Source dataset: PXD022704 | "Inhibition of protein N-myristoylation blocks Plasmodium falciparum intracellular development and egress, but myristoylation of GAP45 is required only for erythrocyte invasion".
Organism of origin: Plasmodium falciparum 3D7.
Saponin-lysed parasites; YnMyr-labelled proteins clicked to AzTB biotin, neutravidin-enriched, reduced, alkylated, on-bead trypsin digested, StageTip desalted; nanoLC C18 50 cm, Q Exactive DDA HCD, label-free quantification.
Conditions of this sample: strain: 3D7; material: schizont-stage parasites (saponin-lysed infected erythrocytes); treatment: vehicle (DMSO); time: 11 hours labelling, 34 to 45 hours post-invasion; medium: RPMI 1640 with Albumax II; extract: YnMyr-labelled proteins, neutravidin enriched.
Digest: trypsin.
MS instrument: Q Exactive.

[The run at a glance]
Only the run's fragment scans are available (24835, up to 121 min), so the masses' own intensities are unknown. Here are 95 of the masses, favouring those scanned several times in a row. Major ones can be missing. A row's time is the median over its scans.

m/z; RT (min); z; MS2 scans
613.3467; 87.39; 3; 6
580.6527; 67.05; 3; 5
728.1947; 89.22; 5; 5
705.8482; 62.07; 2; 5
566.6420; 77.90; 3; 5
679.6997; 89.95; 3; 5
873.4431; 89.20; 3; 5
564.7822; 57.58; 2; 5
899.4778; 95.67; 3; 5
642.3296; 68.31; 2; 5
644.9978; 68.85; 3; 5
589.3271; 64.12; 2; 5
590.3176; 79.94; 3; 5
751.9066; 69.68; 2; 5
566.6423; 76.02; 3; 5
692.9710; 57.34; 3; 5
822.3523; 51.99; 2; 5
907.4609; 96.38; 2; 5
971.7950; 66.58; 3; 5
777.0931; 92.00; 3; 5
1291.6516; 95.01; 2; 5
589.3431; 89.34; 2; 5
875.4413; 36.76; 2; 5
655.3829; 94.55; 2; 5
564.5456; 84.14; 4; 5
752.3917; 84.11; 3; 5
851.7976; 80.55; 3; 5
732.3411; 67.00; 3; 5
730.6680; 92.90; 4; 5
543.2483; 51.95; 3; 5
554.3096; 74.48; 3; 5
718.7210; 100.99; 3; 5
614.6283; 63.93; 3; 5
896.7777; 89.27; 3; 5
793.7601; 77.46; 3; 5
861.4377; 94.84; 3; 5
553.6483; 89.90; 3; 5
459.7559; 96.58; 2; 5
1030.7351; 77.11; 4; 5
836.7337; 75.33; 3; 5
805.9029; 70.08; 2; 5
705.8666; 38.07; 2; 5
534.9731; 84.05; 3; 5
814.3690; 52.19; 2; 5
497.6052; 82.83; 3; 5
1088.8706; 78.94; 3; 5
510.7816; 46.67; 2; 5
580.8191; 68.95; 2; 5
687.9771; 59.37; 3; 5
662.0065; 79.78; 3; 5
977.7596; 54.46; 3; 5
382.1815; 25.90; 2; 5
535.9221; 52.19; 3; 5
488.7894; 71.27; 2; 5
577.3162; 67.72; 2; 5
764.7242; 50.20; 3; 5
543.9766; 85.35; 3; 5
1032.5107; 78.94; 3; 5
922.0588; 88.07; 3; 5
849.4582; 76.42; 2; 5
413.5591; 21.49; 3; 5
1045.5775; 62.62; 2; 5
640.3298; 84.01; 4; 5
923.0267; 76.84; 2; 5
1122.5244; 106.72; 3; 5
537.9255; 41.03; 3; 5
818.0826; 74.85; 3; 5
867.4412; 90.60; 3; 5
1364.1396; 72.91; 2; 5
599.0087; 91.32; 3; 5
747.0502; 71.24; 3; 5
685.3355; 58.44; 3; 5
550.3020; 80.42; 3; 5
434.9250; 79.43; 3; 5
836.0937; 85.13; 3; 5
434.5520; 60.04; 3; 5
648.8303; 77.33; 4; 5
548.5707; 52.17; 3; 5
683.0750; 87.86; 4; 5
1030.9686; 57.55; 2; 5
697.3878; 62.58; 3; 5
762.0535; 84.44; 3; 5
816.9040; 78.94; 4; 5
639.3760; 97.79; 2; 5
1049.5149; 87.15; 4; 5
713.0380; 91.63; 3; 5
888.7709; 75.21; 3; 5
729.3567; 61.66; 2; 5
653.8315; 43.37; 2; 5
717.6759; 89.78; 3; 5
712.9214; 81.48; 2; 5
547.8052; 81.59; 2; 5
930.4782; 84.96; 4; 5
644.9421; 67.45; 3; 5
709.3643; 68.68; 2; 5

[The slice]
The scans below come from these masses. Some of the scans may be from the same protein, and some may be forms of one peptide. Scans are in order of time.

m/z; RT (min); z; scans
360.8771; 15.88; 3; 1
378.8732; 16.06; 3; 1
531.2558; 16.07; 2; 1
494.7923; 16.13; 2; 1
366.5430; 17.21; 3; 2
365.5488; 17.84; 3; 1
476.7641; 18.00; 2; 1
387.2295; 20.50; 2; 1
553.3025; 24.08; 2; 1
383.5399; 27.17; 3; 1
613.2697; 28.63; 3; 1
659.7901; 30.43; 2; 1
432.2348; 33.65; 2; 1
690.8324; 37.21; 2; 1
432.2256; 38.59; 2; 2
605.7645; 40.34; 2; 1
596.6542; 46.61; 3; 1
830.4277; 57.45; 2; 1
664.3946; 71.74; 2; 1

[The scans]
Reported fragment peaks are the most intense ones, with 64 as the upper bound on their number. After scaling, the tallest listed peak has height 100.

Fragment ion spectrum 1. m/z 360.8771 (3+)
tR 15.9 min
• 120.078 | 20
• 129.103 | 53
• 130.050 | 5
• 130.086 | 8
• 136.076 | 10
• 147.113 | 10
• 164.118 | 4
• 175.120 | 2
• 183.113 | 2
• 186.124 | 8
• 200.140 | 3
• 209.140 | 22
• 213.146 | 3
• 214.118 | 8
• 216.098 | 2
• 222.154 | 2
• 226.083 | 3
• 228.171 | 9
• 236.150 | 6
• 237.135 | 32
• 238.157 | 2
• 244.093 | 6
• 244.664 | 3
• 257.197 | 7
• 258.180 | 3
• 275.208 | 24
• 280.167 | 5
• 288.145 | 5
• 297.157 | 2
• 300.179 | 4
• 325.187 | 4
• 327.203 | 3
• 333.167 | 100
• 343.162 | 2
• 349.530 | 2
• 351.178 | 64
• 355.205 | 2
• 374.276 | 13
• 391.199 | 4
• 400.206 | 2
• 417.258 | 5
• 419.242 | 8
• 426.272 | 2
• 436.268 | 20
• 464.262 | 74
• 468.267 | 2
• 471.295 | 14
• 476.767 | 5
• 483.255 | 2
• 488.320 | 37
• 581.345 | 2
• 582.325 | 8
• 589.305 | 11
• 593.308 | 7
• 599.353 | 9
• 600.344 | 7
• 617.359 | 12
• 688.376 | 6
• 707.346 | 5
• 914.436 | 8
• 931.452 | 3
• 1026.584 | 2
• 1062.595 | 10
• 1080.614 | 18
Putative peptide: HVNLENVKK, probability 99%
Interpreted peaks:
147.113 y1 +K
275.208 y2 +K
374.276 y3 +V
488.320 y4 +N
244.664 y4++
617.359 y5 +E
237.135 b2 +HV
351.178 b3 +N
464.262 b4 +L
593.308 b5 +E
297.157 b5++
707.346 b6 +N
129.103 y1-H2O
130.086 y1-NH3
257.197 y2-H2O
258.180 y2-NH3
471.295 y4-NH3
236.150 y4-NH3++
599.353 y5-H2O
300.179 y5-H2O++
333.167 b3-H2O
209.140 a2
436.268 a4
355.205 precursor-NH3+++
1080.614 precursor
186.124 int. VN-CO
214.118 int. VN
216.098 int. EN-CO
226.083 int. EN-H2O
228.171 int. VK
244.093 int. EN
327.203 int. VNL
343.162 int. ENV

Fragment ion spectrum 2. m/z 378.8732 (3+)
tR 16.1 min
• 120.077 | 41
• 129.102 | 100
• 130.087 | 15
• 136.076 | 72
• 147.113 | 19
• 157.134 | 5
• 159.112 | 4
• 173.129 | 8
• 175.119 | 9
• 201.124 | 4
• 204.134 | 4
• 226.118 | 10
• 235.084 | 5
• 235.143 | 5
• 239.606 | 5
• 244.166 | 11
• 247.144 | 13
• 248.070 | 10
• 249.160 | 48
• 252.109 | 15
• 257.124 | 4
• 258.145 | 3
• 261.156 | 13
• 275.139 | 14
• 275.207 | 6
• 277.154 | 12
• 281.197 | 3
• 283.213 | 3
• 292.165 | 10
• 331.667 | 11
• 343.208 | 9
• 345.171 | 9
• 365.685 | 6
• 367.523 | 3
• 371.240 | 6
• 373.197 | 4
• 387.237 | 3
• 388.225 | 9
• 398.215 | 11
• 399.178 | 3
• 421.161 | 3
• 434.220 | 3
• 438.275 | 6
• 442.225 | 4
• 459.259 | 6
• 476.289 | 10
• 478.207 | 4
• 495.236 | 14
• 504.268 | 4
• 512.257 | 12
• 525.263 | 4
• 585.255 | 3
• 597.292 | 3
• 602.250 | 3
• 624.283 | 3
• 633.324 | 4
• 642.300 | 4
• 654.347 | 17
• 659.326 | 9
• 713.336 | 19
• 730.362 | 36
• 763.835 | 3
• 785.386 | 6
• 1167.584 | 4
Putative peptide: KYIAFNHNK, probability 99%
Interpreted peaks:
147.113 y1 +K
261.156 y2 +N
398.215 y3 +H
512.257 y4 +N
659.326 y5 +F
730.362 y6 +A
365.685 y6++
292.165 b2 +KY
476.289 b4 +IA
129.102 y1-H2O
130.087 y1-NH3
495.236 y4-NH3
642.300 y5-NH3
713.336 y6-NH3
275.139 b2-NH3
387.237 b3-H2O
388.225 b3-NH3
459.259 b4-NH3
373.197 precursor-NH3+++
399.178 int. FNH
136.076 imm. Y

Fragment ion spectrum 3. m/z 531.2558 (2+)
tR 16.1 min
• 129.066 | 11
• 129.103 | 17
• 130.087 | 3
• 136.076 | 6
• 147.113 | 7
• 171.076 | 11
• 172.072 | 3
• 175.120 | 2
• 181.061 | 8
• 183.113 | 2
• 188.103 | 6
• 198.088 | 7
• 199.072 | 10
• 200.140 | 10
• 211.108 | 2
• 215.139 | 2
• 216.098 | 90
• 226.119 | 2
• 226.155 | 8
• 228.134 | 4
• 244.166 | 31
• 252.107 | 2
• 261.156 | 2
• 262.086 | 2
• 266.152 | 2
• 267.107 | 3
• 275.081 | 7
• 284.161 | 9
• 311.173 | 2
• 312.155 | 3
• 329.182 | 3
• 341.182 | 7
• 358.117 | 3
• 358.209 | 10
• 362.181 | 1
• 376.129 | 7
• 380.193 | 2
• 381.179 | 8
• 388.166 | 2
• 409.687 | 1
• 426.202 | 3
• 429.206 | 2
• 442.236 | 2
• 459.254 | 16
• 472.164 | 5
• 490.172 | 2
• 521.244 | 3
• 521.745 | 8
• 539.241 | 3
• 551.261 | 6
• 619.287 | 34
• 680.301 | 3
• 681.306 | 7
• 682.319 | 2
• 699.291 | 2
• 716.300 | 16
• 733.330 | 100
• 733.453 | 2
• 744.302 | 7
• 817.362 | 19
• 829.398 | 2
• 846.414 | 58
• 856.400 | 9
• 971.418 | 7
Putative peptide: TNINC[Carbamidomethyl]TNPK, probability 99%
Interpreted peaks:
147.113 y1 +K
244.166 y2 +P
358.209 y3 +N
459.254 y4 +T
619.287 y5 +C[Carbamidomethyl]
733.330 y6 +N
846.414 y7 +I
216.098 b2 +TN
329.182 b3 +I
129.103 y1-H2O
130.087 y1-NH3
226.155 y2-H2O
341.182 y3-NH3
716.300 y6-NH3
198.088 b2-H2O
199.072 b2-NH3
311.173 b3-H2O
312.155 b3-NH3
426.202 b4-NH3
188.103 a2
200.140 int. NI-CO
228.134 int. NI
262.086 int. C[Carbamidomethyl]T
275.081 int. NC[Carbamidomethyl]
358.117 int. NC[Carbamidomethyl]T-H2O
376.129 int. NC[Carbamidomethyl]T
388.166 int. INC[Carbamidomethyl]
490.172 int. NC[Carbamidomethyl]TN

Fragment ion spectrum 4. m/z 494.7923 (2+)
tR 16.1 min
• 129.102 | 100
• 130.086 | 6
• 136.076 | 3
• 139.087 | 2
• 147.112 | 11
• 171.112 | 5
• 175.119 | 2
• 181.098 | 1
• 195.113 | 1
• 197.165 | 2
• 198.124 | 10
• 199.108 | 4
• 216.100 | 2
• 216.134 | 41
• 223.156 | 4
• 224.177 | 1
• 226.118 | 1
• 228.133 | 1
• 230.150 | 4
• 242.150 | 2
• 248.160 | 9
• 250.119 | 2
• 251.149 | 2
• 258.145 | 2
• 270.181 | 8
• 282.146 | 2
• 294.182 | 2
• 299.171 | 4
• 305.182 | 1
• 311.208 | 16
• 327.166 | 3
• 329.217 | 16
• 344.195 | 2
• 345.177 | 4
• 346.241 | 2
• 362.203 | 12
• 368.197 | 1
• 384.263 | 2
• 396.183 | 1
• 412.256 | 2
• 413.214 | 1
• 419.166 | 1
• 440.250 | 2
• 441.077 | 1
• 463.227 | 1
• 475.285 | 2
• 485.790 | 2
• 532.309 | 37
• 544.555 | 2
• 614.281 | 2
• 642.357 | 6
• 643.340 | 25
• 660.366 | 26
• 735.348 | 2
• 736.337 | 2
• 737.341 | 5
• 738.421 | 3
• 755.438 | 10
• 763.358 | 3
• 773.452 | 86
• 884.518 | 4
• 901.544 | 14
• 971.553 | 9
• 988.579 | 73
Putative peptide: SKLQGLNTK, probability 99%
Interpreted peaks:
147.112 y1 +K
248.160 y2 +T
362.203 y3 +N
475.285 y4 +L
532.309 y5 +G
660.366 y6 +Q
773.452 y7 +L
901.544 y8 +K
216.134 b2 +SK
329.217 b3 +L
129.102 y1-H2O
130.086 y1-NH3
230.150 y2-H2O
344.195 y3-H2O
345.177 y3-NH3
258.145 y5-NH3++
642.357 y6-H2O
643.340 y6-NH3
755.438 y7-H2O
884.518 y8-NH3
198.124 b2-H2O
199.108 b2-NH3
311.208 b3-H2O
440.250 b4-NH3
485.790 precursor-H2O++
988.579 precursor
171.112 int. GL
216.100 int. NT
228.133 int. LN
242.150 int. LQ
299.171 int. LQG
412.256 int. LQGL
413.214 int. QGLN

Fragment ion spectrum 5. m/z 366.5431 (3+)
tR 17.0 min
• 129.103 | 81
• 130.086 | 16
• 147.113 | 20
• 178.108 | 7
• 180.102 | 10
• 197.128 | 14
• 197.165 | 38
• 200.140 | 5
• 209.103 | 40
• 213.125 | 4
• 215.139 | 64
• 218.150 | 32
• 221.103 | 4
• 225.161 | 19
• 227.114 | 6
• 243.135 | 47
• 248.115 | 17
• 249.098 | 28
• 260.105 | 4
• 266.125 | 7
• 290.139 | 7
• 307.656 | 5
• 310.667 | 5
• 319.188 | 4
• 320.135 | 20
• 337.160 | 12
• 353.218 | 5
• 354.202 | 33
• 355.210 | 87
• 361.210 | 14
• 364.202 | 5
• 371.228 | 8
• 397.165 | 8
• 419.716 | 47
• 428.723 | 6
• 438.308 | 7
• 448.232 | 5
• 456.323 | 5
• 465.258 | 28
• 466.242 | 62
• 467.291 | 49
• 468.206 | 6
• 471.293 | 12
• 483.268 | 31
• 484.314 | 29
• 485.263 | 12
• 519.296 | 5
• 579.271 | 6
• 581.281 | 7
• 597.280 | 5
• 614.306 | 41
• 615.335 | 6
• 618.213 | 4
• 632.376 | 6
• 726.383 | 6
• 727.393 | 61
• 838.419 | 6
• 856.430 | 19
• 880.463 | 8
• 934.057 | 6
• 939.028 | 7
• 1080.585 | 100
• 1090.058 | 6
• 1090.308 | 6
Putative peptide: KIELMQHAK, probability 99%
Interpreted peaks:
147.113 y1 +K
218.150 y2 +A
355.210 y3 +H
178.108 y3++
483.268 y4 +Q
614.306 y5 +M
307.656 y5++
727.393 y6 +L
364.202 y6++
243.135 y6+++
856.430 y7 +E
428.723 y7++
485.263 y8++ +I
371.228 b3 +KIE
484.314 b4 +L
880.463 b7 +MQH
129.103 y1-H2O
130.086 y1-NH3
200.140 y2-H2O
465.258 y4-H2O
466.242 y4-NH3
597.280 y5-NH3
838.419 y7-H2O
419.716 y7-H2O++
225.161 b2-NH3
353.218 b3-H2O
354.202 b3-NH3
467.291 b4-NH3
726.383 b6-NH3
209.103 int. HA
260.105 int. MQ
266.125 int. QH
337.160 int. QHA
397.165 int. MQH
468.206 int. MQHA

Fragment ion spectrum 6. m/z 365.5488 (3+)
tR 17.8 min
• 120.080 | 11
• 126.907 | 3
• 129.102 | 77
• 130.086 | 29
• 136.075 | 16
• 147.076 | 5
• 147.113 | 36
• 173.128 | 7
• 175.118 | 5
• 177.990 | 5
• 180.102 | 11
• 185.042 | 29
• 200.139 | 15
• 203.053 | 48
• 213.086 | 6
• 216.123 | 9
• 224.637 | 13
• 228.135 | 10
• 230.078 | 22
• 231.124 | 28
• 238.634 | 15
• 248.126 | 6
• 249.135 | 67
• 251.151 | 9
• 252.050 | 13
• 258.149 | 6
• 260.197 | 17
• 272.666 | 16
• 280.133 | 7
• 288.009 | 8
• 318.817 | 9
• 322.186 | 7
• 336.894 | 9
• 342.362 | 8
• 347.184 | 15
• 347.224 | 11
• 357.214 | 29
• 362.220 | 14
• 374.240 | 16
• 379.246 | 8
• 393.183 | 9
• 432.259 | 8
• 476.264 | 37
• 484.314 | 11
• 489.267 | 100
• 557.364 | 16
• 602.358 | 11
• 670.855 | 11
Putative peptide: KHINIDNIK, probability 98%
Interpreted peaks:
147.113 y1 +K
260.197 y2 +I
374.240 y3 +N
489.267 y4 +D
379.246 b3 +KHI
129.102 y1-H2O
130.086 y1-NH3
357.214 y3-NH3
249.135 b2-NH3
362.220 b3-NH3
476.264 b4-NH3
238.634 b4-NH3++
200.139 int. IN-CO
228.135 int. IN
230.078 int. DN
251.151 int. HI

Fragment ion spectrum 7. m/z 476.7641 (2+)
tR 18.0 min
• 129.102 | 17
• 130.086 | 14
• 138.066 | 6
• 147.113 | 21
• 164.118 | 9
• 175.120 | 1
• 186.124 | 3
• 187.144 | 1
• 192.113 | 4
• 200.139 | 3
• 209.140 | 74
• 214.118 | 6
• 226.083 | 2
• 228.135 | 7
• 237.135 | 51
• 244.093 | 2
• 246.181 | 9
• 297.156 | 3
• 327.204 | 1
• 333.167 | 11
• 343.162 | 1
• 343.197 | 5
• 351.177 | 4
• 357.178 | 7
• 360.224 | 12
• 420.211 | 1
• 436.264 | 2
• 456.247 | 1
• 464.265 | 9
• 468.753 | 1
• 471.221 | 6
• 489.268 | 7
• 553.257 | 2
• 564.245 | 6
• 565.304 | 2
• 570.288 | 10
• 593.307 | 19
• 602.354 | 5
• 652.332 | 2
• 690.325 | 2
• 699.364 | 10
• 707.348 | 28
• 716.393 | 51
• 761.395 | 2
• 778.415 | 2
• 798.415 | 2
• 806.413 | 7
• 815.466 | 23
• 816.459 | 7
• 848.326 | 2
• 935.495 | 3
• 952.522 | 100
Compared with scan 1, the neutral mass is about 128.10 Da lighter. Shared peaks include scan 1's b2, b3, b4, b5, b5++, b6 and y1. Moved by the same mass: scan 1's y3 to 246.181 (y2 here), y4 to 360.224 (y3 here), y5 to 489.268 (y4 here).
Putative peptide: HVNLENVK, probability 99%
Interpreted peaks:
147.113 y1 +K
246.181 y2 +V
360.224 y3 +N
489.268 y4 +E
602.354 y5 +L
716.393 y6 +N
815.466 y7 +V
237.135 b2 +HV
351.177 b3 +N
464.265 b4 +L
593.307 b5 +E
297.156 b5++
707.348 b6 +N
806.413 b7 +V
129.102 y1-H2O
130.086 y1-NH3
343.197 y3-NH3
699.364 y6-NH3
333.167 b3-H2O
690.325 b6-NH3
209.140 a2
436.264 a4
952.522 precursor
186.124 int. VN-CO
200.139 int. NL-CO
214.118 int. VN
226.083 int. EN-H2O
228.135 int. NL
244.093 int. EN
327.204 int. VNL
343.162 int. ENV
357.178 int. NLE
456.247 int. VNLE
471.221 int. NLEN

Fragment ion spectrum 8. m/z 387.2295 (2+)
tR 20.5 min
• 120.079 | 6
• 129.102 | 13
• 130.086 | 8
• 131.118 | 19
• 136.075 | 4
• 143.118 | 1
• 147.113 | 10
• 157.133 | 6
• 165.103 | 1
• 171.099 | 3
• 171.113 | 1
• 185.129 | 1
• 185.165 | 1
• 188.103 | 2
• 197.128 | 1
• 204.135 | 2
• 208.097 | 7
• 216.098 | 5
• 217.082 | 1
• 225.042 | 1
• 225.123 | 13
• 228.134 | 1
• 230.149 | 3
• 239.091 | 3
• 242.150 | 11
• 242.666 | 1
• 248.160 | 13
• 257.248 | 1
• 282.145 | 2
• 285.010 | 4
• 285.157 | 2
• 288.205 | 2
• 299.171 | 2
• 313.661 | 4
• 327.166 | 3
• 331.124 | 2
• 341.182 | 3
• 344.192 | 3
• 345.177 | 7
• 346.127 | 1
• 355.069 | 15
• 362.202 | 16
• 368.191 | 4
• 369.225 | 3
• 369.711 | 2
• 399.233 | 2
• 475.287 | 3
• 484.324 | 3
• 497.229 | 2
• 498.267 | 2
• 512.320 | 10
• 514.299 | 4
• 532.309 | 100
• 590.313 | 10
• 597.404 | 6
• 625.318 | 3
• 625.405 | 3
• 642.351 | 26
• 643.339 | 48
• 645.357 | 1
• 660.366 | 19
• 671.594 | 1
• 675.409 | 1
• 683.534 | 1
Relative to scan 4, the neutral mass is about 215.13 Da lighter. Shared peaks include that scan's y1, y2, y3, y4, y5 and y6.
Putative peptide: LQGLNTK, probability 95%
Interpreted peaks:
147.113 y1 +K
248.160 y2 +T
362.202 y3 +N
475.287 y4 +L
532.309 y5 +G
660.366 y6 +Q
242.150 b2 +LQ
299.171 b3 +G
129.102 y1-H2O
130.086 y1-NH3
230.149 y2-H2O
344.192 y3-H2O
345.177 y3-NH3
514.299 y5-H2O
642.351 y6-H2O
643.339 y6-NH3
225.123 b2-NH3
282.145 b3-NH3
143.118 int. GL-CO
171.113 int. GL
188.103 int. NT-CO
216.098 int. NT
228.134 int. LN
285.157 int. GLN

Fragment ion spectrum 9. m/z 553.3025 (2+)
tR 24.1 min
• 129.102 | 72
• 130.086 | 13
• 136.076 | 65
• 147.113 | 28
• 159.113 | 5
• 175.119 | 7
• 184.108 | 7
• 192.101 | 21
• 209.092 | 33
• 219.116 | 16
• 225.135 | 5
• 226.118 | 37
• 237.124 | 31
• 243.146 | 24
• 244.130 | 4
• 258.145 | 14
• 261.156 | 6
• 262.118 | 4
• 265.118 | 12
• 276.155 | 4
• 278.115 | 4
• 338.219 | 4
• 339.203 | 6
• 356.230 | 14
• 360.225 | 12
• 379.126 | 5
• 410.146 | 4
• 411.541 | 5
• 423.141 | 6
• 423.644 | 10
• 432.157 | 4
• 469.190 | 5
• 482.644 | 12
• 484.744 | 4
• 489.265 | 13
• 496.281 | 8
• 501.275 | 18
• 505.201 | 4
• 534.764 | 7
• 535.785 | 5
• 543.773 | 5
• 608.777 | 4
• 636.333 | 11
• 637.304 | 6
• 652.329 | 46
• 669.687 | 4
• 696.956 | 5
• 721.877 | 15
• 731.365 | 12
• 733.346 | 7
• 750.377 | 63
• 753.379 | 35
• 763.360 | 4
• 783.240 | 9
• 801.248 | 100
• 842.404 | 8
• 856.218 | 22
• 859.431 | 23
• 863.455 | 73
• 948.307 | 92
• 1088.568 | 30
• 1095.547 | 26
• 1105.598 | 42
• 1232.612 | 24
Putative peptide: NKINFENVK, probability 98%
Interpreted peaks:
147.113 y1 +K
360.225 y3 +NV
489.265 y4 +E
636.333 y5 +F
750.377 y6 +N
863.455 y7 +I
496.281 y8++ +K
243.146 b2 +NK
356.230 b3 +I
129.102 y1-H2O
130.086 y1-NH3
733.346 y6-NH3
225.135 b2-H2O
226.118 b2-NH3
338.219 b3-H2O
339.203 b3-NH3
842.404 b7-H2O
1105.598 precursor
505.201 int. NFEN

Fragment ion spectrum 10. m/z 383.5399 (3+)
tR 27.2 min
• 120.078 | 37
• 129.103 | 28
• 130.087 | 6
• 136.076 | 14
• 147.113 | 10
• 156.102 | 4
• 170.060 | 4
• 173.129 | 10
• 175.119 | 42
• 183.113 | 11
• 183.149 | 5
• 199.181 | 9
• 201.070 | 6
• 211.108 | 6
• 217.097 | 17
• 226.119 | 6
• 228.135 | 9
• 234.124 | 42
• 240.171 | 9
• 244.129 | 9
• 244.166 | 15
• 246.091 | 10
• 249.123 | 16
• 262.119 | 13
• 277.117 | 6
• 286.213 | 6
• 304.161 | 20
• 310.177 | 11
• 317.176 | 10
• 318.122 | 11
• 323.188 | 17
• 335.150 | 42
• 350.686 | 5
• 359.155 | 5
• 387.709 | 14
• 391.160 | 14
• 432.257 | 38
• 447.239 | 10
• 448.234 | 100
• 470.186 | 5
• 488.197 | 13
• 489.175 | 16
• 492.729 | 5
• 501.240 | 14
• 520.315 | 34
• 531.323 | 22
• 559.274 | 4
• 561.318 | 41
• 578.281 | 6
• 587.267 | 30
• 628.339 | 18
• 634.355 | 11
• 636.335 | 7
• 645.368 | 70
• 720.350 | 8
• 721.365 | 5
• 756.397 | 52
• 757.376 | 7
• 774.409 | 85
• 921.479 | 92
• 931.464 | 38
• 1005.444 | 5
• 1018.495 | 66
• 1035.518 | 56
Putative peptide: INFENVKER, probability 99%
Interpreted peaks:
175.119 y1 +R
304.161 y2 +E
432.257 y3 +K
531.323 y4 +V
645.368 y5 +N
323.188 y5++
774.409 y6 +E
387.709 y6++
921.479 y7 +F
1035.518 y8 +N
228.135 b2 +IN
628.339 y5-NH3
756.397 y6-H2O
757.376 y6-NH3
1018.495 y8-NH3
211.108 b2-NH3
234.124 int. NF-CO
249.123 int. FE-CO
262.119 int. NF
277.117 int. FE
391.160 int. NFE

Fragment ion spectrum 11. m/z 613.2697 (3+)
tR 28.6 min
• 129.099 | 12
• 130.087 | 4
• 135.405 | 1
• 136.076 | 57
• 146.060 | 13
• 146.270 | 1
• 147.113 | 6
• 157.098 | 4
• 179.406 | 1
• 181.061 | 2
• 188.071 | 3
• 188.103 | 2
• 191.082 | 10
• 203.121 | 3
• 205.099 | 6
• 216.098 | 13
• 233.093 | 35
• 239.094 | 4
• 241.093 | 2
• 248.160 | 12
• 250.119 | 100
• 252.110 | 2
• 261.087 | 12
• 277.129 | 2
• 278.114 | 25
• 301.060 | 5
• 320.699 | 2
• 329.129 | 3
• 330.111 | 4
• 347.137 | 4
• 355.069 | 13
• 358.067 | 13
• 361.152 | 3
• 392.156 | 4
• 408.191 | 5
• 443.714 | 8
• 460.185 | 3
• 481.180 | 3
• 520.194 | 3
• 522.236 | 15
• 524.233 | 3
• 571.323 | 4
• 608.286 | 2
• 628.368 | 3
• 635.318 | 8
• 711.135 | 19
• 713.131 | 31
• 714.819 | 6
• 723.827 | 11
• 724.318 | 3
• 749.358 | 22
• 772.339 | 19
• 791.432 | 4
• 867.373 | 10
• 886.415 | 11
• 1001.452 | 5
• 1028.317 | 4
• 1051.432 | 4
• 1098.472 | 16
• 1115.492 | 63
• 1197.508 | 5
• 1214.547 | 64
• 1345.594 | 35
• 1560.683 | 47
Putative peptide: NYNTMVNDHNINC[Carbamidomethyl]TK, probability 99%
Interpreted peaks:
147.113 y1 +K
248.160 y2 +T
408.191 y3 +C[Carbamidomethyl]
522.236 y4 +N
635.318 y5 +I
749.358 y6 +N
886.415 y7 +H
443.714 y7++
1001.452 y8 +D
1115.492 y9 +N
1214.547 y10 +V
1345.594 y11 +M
723.827 y12++ +T
1560.683 y13 +N
278.114 b2 +NY
392.156 b3 +N
130.087 y1-NH3
1098.472 y9-NH3
714.819 y12-H2O++
772.339 y13-NH3++
261.087 b2-NH3
250.119 a2
188.103 int. NT-CO
216.098 int. NT
252.110 int. HN
329.129 int. NTM-H2O
347.137 int. NTM
460.185 int. MVND
481.180 int. NDHN
136.076 imm. Y

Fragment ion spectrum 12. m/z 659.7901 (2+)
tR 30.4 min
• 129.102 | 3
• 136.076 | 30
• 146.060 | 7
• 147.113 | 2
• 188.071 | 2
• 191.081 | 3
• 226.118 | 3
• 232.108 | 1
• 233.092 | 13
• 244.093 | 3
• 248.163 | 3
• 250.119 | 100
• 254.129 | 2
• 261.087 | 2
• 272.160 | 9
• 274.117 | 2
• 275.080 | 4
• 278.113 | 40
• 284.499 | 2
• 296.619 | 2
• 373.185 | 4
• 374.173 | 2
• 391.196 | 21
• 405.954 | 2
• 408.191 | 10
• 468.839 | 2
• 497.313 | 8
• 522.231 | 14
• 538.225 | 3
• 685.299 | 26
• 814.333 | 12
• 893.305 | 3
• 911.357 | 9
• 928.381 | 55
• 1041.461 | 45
Putative peptide: NYINEYNC[Carbamidomethyl]TK, probability 99%
Interpreted peaks:
147.113 y1 +K
248.163 y2 +T
408.191 y3 +C[Carbamidomethyl]
522.231 y4 +N
685.299 y5 +Y
814.333 y6 +E
928.381 y7 +N
1041.461 y8 +I
278.113 b2 +NY
391.196 b3 +I
129.102 y1-H2O
911.357 y7-NH3
261.087 b2-NH3
373.185 b3-H2O
374.173 b3-NH3
250.119 a2
244.093 int. NE
275.080 int. NC[Carbamidomethyl]
136.076 imm. Y

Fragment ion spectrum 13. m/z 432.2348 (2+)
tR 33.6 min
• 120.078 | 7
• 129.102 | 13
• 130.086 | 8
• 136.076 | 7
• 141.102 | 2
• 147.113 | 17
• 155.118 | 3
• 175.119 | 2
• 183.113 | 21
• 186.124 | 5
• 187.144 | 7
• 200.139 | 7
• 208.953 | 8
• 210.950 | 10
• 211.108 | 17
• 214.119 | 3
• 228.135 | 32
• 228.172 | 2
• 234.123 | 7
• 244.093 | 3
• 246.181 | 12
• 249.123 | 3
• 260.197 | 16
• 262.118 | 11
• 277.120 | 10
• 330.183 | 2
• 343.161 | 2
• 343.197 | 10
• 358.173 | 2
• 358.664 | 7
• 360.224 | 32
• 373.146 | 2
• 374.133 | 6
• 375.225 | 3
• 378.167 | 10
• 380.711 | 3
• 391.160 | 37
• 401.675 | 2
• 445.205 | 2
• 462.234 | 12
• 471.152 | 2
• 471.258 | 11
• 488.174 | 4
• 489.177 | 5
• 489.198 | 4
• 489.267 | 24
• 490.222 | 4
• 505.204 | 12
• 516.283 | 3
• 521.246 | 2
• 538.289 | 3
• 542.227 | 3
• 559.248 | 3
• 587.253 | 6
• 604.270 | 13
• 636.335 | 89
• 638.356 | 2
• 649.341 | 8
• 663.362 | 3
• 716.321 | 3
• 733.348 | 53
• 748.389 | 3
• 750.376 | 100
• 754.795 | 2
Relative to scan 9, the neutral mass is about 242.14 Da lighter. Shared peaks include that scan's y1, y3, y4, y5 and y6.
Putative peptide: INFENVK, probability 95%
Interpreted peaks:
147.113 y1 +K
246.181 y2 +V
360.224 y3 +N
489.267 y4 +E
636.335 y5 +F
750.376 y6 +N
228.135 b2 +IN
129.102 y1-H2O
130.086 y1-NH3
228.172 y2-H2O
343.197 y3-NH3
471.258 y4-H2O
733.348 y6-NH3
211.108 b2-NH3
358.173 b3-NH3
200.139 a2
186.124 int. NV-CO
214.119 int. NV
234.123 int. NF-CO
244.093 int. EN
249.123 int. FE-CO
262.118 int. NF
277.120 int. FE
343.161 int. ENV
391.160 int. NFE
505.204 int. NFEN

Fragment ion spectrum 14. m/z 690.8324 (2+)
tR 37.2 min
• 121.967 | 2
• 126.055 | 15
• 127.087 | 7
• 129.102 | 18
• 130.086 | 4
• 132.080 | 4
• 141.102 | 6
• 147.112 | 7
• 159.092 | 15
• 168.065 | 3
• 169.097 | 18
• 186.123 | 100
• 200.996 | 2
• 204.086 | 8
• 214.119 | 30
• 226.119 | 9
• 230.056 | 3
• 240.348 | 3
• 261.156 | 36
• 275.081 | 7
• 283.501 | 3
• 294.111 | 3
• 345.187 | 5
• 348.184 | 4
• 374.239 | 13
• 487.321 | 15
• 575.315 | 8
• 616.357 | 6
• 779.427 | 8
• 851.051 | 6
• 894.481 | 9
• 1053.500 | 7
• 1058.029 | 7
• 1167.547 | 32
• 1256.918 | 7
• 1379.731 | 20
Putative peptide: NVNC[Carbamidomethyl]NYELINK, probability 99%
Interpreted peaks:
147.112 y1 +K
261.156 y2 +N
374.239 y3 +I
487.321 y4 +L
616.357 y5 +E
779.427 y6 +Y
1053.500 y8 +C[Carbamidomethyl]N
1167.547 y9 +N
214.119 b2 +NV
129.102 y1-H2O
130.086 y1-NH3
186.123 a2
275.081 int. NC[Carbamidomethyl]

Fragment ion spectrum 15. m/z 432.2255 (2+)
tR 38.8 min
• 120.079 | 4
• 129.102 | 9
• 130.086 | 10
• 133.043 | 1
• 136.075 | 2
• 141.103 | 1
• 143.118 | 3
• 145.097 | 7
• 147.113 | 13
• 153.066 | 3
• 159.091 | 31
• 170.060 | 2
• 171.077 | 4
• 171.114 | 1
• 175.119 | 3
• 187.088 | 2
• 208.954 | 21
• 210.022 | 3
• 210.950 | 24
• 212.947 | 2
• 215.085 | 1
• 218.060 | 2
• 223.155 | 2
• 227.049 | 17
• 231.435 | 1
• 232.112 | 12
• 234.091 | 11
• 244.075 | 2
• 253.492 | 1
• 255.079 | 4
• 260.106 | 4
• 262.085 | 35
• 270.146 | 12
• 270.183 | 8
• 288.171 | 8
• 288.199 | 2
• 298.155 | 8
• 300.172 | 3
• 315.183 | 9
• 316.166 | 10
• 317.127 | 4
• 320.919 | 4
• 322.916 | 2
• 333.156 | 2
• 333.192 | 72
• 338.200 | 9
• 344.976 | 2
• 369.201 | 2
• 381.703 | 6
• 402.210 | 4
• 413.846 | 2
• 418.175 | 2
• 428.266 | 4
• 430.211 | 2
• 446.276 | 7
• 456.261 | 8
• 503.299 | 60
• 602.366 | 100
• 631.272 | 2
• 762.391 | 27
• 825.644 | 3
Putative peptide: TC[Carbamidomethyl]VGIWK, probability 99%
Interpreted peaks:
147.113 y1 +K
333.192 y2 +W
446.276 y3 +I
503.299 y4 +G
602.366 y5 +V
762.391 y6 +C[Carbamidomethyl]
381.703 y6++
262.085 b2 +TC[Carbamidomethyl]
418.175 b4 +VG
129.102 y1-H2O
130.086 y1-NH3
315.183 y2-H2O
316.166 y2-NH3
428.266 y3-H2O
244.075 b2-H2O
234.091 a2
333.156 a3
143.118 int. GI-CO
171.114 int. GI
232.112 int. C[Carbamidomethyl]V-CO
260.106 int. C[Carbamidomethyl]V
270.183 int. VGI
300.172 int. IW
317.127 int. C[Carbamidomethyl]VG
430.211 int. C[Carbamidomethyl]VGI
456.261 int. VGIW
133.043 imm. C(cam)
159.091 imm. W

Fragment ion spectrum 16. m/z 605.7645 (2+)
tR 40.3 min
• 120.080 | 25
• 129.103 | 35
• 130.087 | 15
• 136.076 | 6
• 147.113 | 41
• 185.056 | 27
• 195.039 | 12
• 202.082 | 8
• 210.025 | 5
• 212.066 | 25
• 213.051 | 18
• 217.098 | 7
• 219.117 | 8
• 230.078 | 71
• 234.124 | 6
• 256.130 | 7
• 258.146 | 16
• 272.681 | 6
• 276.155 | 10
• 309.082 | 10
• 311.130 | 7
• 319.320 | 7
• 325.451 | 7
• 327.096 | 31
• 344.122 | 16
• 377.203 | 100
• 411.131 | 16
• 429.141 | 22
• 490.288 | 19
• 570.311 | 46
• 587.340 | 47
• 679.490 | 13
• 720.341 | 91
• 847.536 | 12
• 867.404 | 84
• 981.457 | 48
Putative peptide: DNNFDDITEK, probability 99%
Interpreted peaks:
147.113 y1 +K
276.155 y2 +E
377.203 y3 +T
490.288 y4 +I
720.341 y6 +DD
867.404 y7 +F
981.457 y8 +N
230.078 b2 +DN
344.122 b3 +N
129.103 y1-H2O
130.087 y1-NH3
258.146 y2-H2O
212.066 b2-H2O
213.051 b2-NH3
327.096 b3-NH3
202.082 a2
120.080 imm. F

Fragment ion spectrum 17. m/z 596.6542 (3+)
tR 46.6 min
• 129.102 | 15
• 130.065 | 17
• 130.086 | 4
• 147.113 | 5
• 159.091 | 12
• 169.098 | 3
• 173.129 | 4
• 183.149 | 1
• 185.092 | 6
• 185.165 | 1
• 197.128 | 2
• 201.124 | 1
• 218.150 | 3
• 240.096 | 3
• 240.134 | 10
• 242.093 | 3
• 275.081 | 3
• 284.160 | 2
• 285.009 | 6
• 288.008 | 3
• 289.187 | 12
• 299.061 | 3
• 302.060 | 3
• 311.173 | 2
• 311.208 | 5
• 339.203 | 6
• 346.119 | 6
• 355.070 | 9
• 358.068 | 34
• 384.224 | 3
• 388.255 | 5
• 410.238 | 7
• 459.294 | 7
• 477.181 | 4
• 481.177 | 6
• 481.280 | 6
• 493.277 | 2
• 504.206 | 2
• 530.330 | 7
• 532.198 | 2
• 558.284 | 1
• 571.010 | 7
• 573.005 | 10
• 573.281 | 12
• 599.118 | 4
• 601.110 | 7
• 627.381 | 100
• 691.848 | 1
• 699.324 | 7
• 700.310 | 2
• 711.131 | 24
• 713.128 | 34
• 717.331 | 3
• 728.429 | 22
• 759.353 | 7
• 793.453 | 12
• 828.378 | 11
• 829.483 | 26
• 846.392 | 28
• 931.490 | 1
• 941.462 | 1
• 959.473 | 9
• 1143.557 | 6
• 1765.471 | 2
Putative peptide: KVC[Carbamidomethyl]GGAWSLTTPAAVAAK, probability 99%
Interpreted peaks:
147.113 y1 +K
218.150 y2 +A
289.187 y3 +A
388.255 y4 +V
459.294 y5 +A
530.330 y6 +A
627.381 y7 +P
728.429 y8 +T
829.483 y9 +T
573.281 b6
759.353 b7 +W
846.392 b8 +S
959.473 b9 +L
129.102 y1-H2O
130.086 y1-NH3
201.124 y2-NH3
828.378 b8-H2O
941.462 b9-H2O
1143.557 b11-H2O
691.848 b14-H2O++
169.098 int. PA
240.134 int. PAA
275.081 int. C[Carbamidomethyl]GG
339.203 int. PAAV
346.119 int. C[Carbamidomethyl]GGA
410.238 int. PAAVA
481.280 int. PAAVAA
159.091 imm. W

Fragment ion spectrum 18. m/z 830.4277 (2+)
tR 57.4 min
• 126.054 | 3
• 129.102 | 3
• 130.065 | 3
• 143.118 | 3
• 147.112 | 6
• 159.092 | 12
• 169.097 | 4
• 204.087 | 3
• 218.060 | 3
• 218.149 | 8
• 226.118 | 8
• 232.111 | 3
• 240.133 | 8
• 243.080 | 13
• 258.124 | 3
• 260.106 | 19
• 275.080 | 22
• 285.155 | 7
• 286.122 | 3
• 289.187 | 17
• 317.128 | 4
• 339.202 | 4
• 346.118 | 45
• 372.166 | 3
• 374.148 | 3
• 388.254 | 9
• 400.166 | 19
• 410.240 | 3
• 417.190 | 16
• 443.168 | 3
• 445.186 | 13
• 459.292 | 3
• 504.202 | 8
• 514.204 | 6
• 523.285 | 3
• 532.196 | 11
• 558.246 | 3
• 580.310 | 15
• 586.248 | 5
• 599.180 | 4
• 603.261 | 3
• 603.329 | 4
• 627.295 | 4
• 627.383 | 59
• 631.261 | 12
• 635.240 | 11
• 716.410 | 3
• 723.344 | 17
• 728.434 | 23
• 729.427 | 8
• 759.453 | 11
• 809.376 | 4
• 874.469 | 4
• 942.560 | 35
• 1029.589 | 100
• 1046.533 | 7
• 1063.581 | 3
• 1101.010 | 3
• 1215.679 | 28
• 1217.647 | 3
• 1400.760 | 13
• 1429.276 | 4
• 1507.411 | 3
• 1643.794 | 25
Compared with scan 17, this peptide measures about 128.10 Da lighter. Shared peaks include scan 17's y1, y2, y3, y4, y5, y7 and y8. Shifted by that mass: that scan's b6 to 445.186 (b5 here), b7 to 631.261 (b6 here).
Putative peptide: VC[Carbamidomethyl]GGAWSLTTPAAVAAK, probability 99%
Interpreted peaks:
147.112 y1 +K
218.149 y2 +A
289.187 y3 +A
388.254 y4 +V
459.292 y5 +A
627.383 y7 +PA
728.434 y8 +T
942.560 y10 +LT
1029.589 y11 +S
1215.679 y12 +W
1400.760 y15 +GGA
260.106 b2 +VC[Carbamidomethyl]
317.128 b3 +G
374.148 b4 +G
445.186 b5 +A
631.261 b6 +W
129.102 y1-H2O
232.111 a2
417.190 a5
169.097 int. PA
218.060 int. C[Carbamidomethyl]G
240.133 int. PAA
258.124 int. AW
275.080 int. C[Carbamidomethyl]GG
339.202 int. PAAV
346.118 int. C[Carbamidomethyl]GGA
372.166 int. GGAW
410.240 int. PAAVA
159.092 imm. W

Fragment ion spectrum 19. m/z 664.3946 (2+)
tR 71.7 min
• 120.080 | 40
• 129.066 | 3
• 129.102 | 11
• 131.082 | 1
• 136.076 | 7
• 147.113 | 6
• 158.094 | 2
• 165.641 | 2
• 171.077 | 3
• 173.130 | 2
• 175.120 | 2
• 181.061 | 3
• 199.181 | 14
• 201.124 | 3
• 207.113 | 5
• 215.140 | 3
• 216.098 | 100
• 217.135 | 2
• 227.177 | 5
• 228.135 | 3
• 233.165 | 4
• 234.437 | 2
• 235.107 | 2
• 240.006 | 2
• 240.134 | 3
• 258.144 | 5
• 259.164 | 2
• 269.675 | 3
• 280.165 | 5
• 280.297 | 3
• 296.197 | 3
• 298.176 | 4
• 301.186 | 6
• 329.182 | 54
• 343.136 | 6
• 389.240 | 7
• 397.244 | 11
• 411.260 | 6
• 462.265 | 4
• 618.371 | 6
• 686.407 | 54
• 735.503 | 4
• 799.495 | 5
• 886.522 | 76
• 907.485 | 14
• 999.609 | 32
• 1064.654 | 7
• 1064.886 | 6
Putative peptide: TNLISLPSIIEK, probability 99%
Interpreted peaks:
147.113 y1 +K
389.240 y3 +IE
686.407 y6 +PSI
799.495 y7 +L
886.522 y8 +S
999.609 y9 +I
216.098 b2 +TN
329.182 b3 +L
129.102 y1-H2O
258.144 y2-H2O
301.186 a3
173.130 int. IS-CO
199.181 int. LI-CO
201.124 int. IS
227.177 int. LI
228.135 int. NL
280.165 int. SLP-H2O
298.176 int. SLP
411.260 int. ISLP

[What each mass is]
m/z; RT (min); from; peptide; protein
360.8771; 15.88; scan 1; HVNLENVKK; Uncharacterized protein (Q8IB63)
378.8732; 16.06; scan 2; KYIAFNHNK; Uncharacterized protein (Q8IB63)
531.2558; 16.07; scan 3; TNINC[Carbamidomethyl]TNPK; Uncharacterized protein (Q8IB63)
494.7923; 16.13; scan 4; SKLQGLNTK; Uncharacterized protein (Q8IB63)
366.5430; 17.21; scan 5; KIELMQHAK; RPL37A
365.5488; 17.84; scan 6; KHINIDNIK; Uncharacterized protein (Q8IB63)
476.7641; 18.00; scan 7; HVNLENVK; Uncharacterized protein (Q8IB63)
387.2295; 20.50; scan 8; LQGLNTK; Uncharacterized protein (Q8IB63)
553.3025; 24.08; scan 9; NKINFENVK; Uncharacterized protein (Q8IB63)
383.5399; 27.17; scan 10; INFENVKER; Uncharacterized protein (Q8IB63)
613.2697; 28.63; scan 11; NYNTMVNDHNINC[Carbamidomethyl]TK; Uncharacterized protein (Q8IB63)
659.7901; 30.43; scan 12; NYINEYNC[Carbamidomethyl]TK; Uncharacterized protein (Q8IB63)
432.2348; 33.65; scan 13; INFENVK; Uncharacterized protein (Q8IB63)
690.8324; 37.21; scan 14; NVNC[Carbamidomethyl]NYELINK; Uncharacterized protein (Q8IB63)
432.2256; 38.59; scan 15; TC[Carbamidomethyl]VGIWK; RPL37A
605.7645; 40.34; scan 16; DNNFDDITEK; Uncharacterized protein (Q8IB63)
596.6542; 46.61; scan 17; KVC[Carbamidomethyl]GGAWSLTTPAAVAAK; RPL37A
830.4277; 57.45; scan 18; VC[Carbamidomethyl]GGAWSLTTPAAVAAK; RPL37A
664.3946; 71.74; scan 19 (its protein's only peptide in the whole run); TNLISLPSIIEK; Uncharacterized protein (A0A5K1K8X7) (rests on one peptide)

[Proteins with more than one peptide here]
- Scans 1, 2, 3, 4, 6, 7, 8, 9, 10, 11, 12, 13, 14 and 16: 14 peptides of Uncharacterized protein (PF3D7_0822900, Q8IB63). These scans cover residues 536-545, 667-690, 734-743, 763-771, 773-781, 799-809, 868-878 and 900-917 of its 1176 residues.
- Scans 5, 15, 17 and 18: 4 peptides of Large ribosomal subunit protein eL43 (RPL37A, O96184). These scans cover residues 28-36, 50-56 and 63-80 of its 96 residues.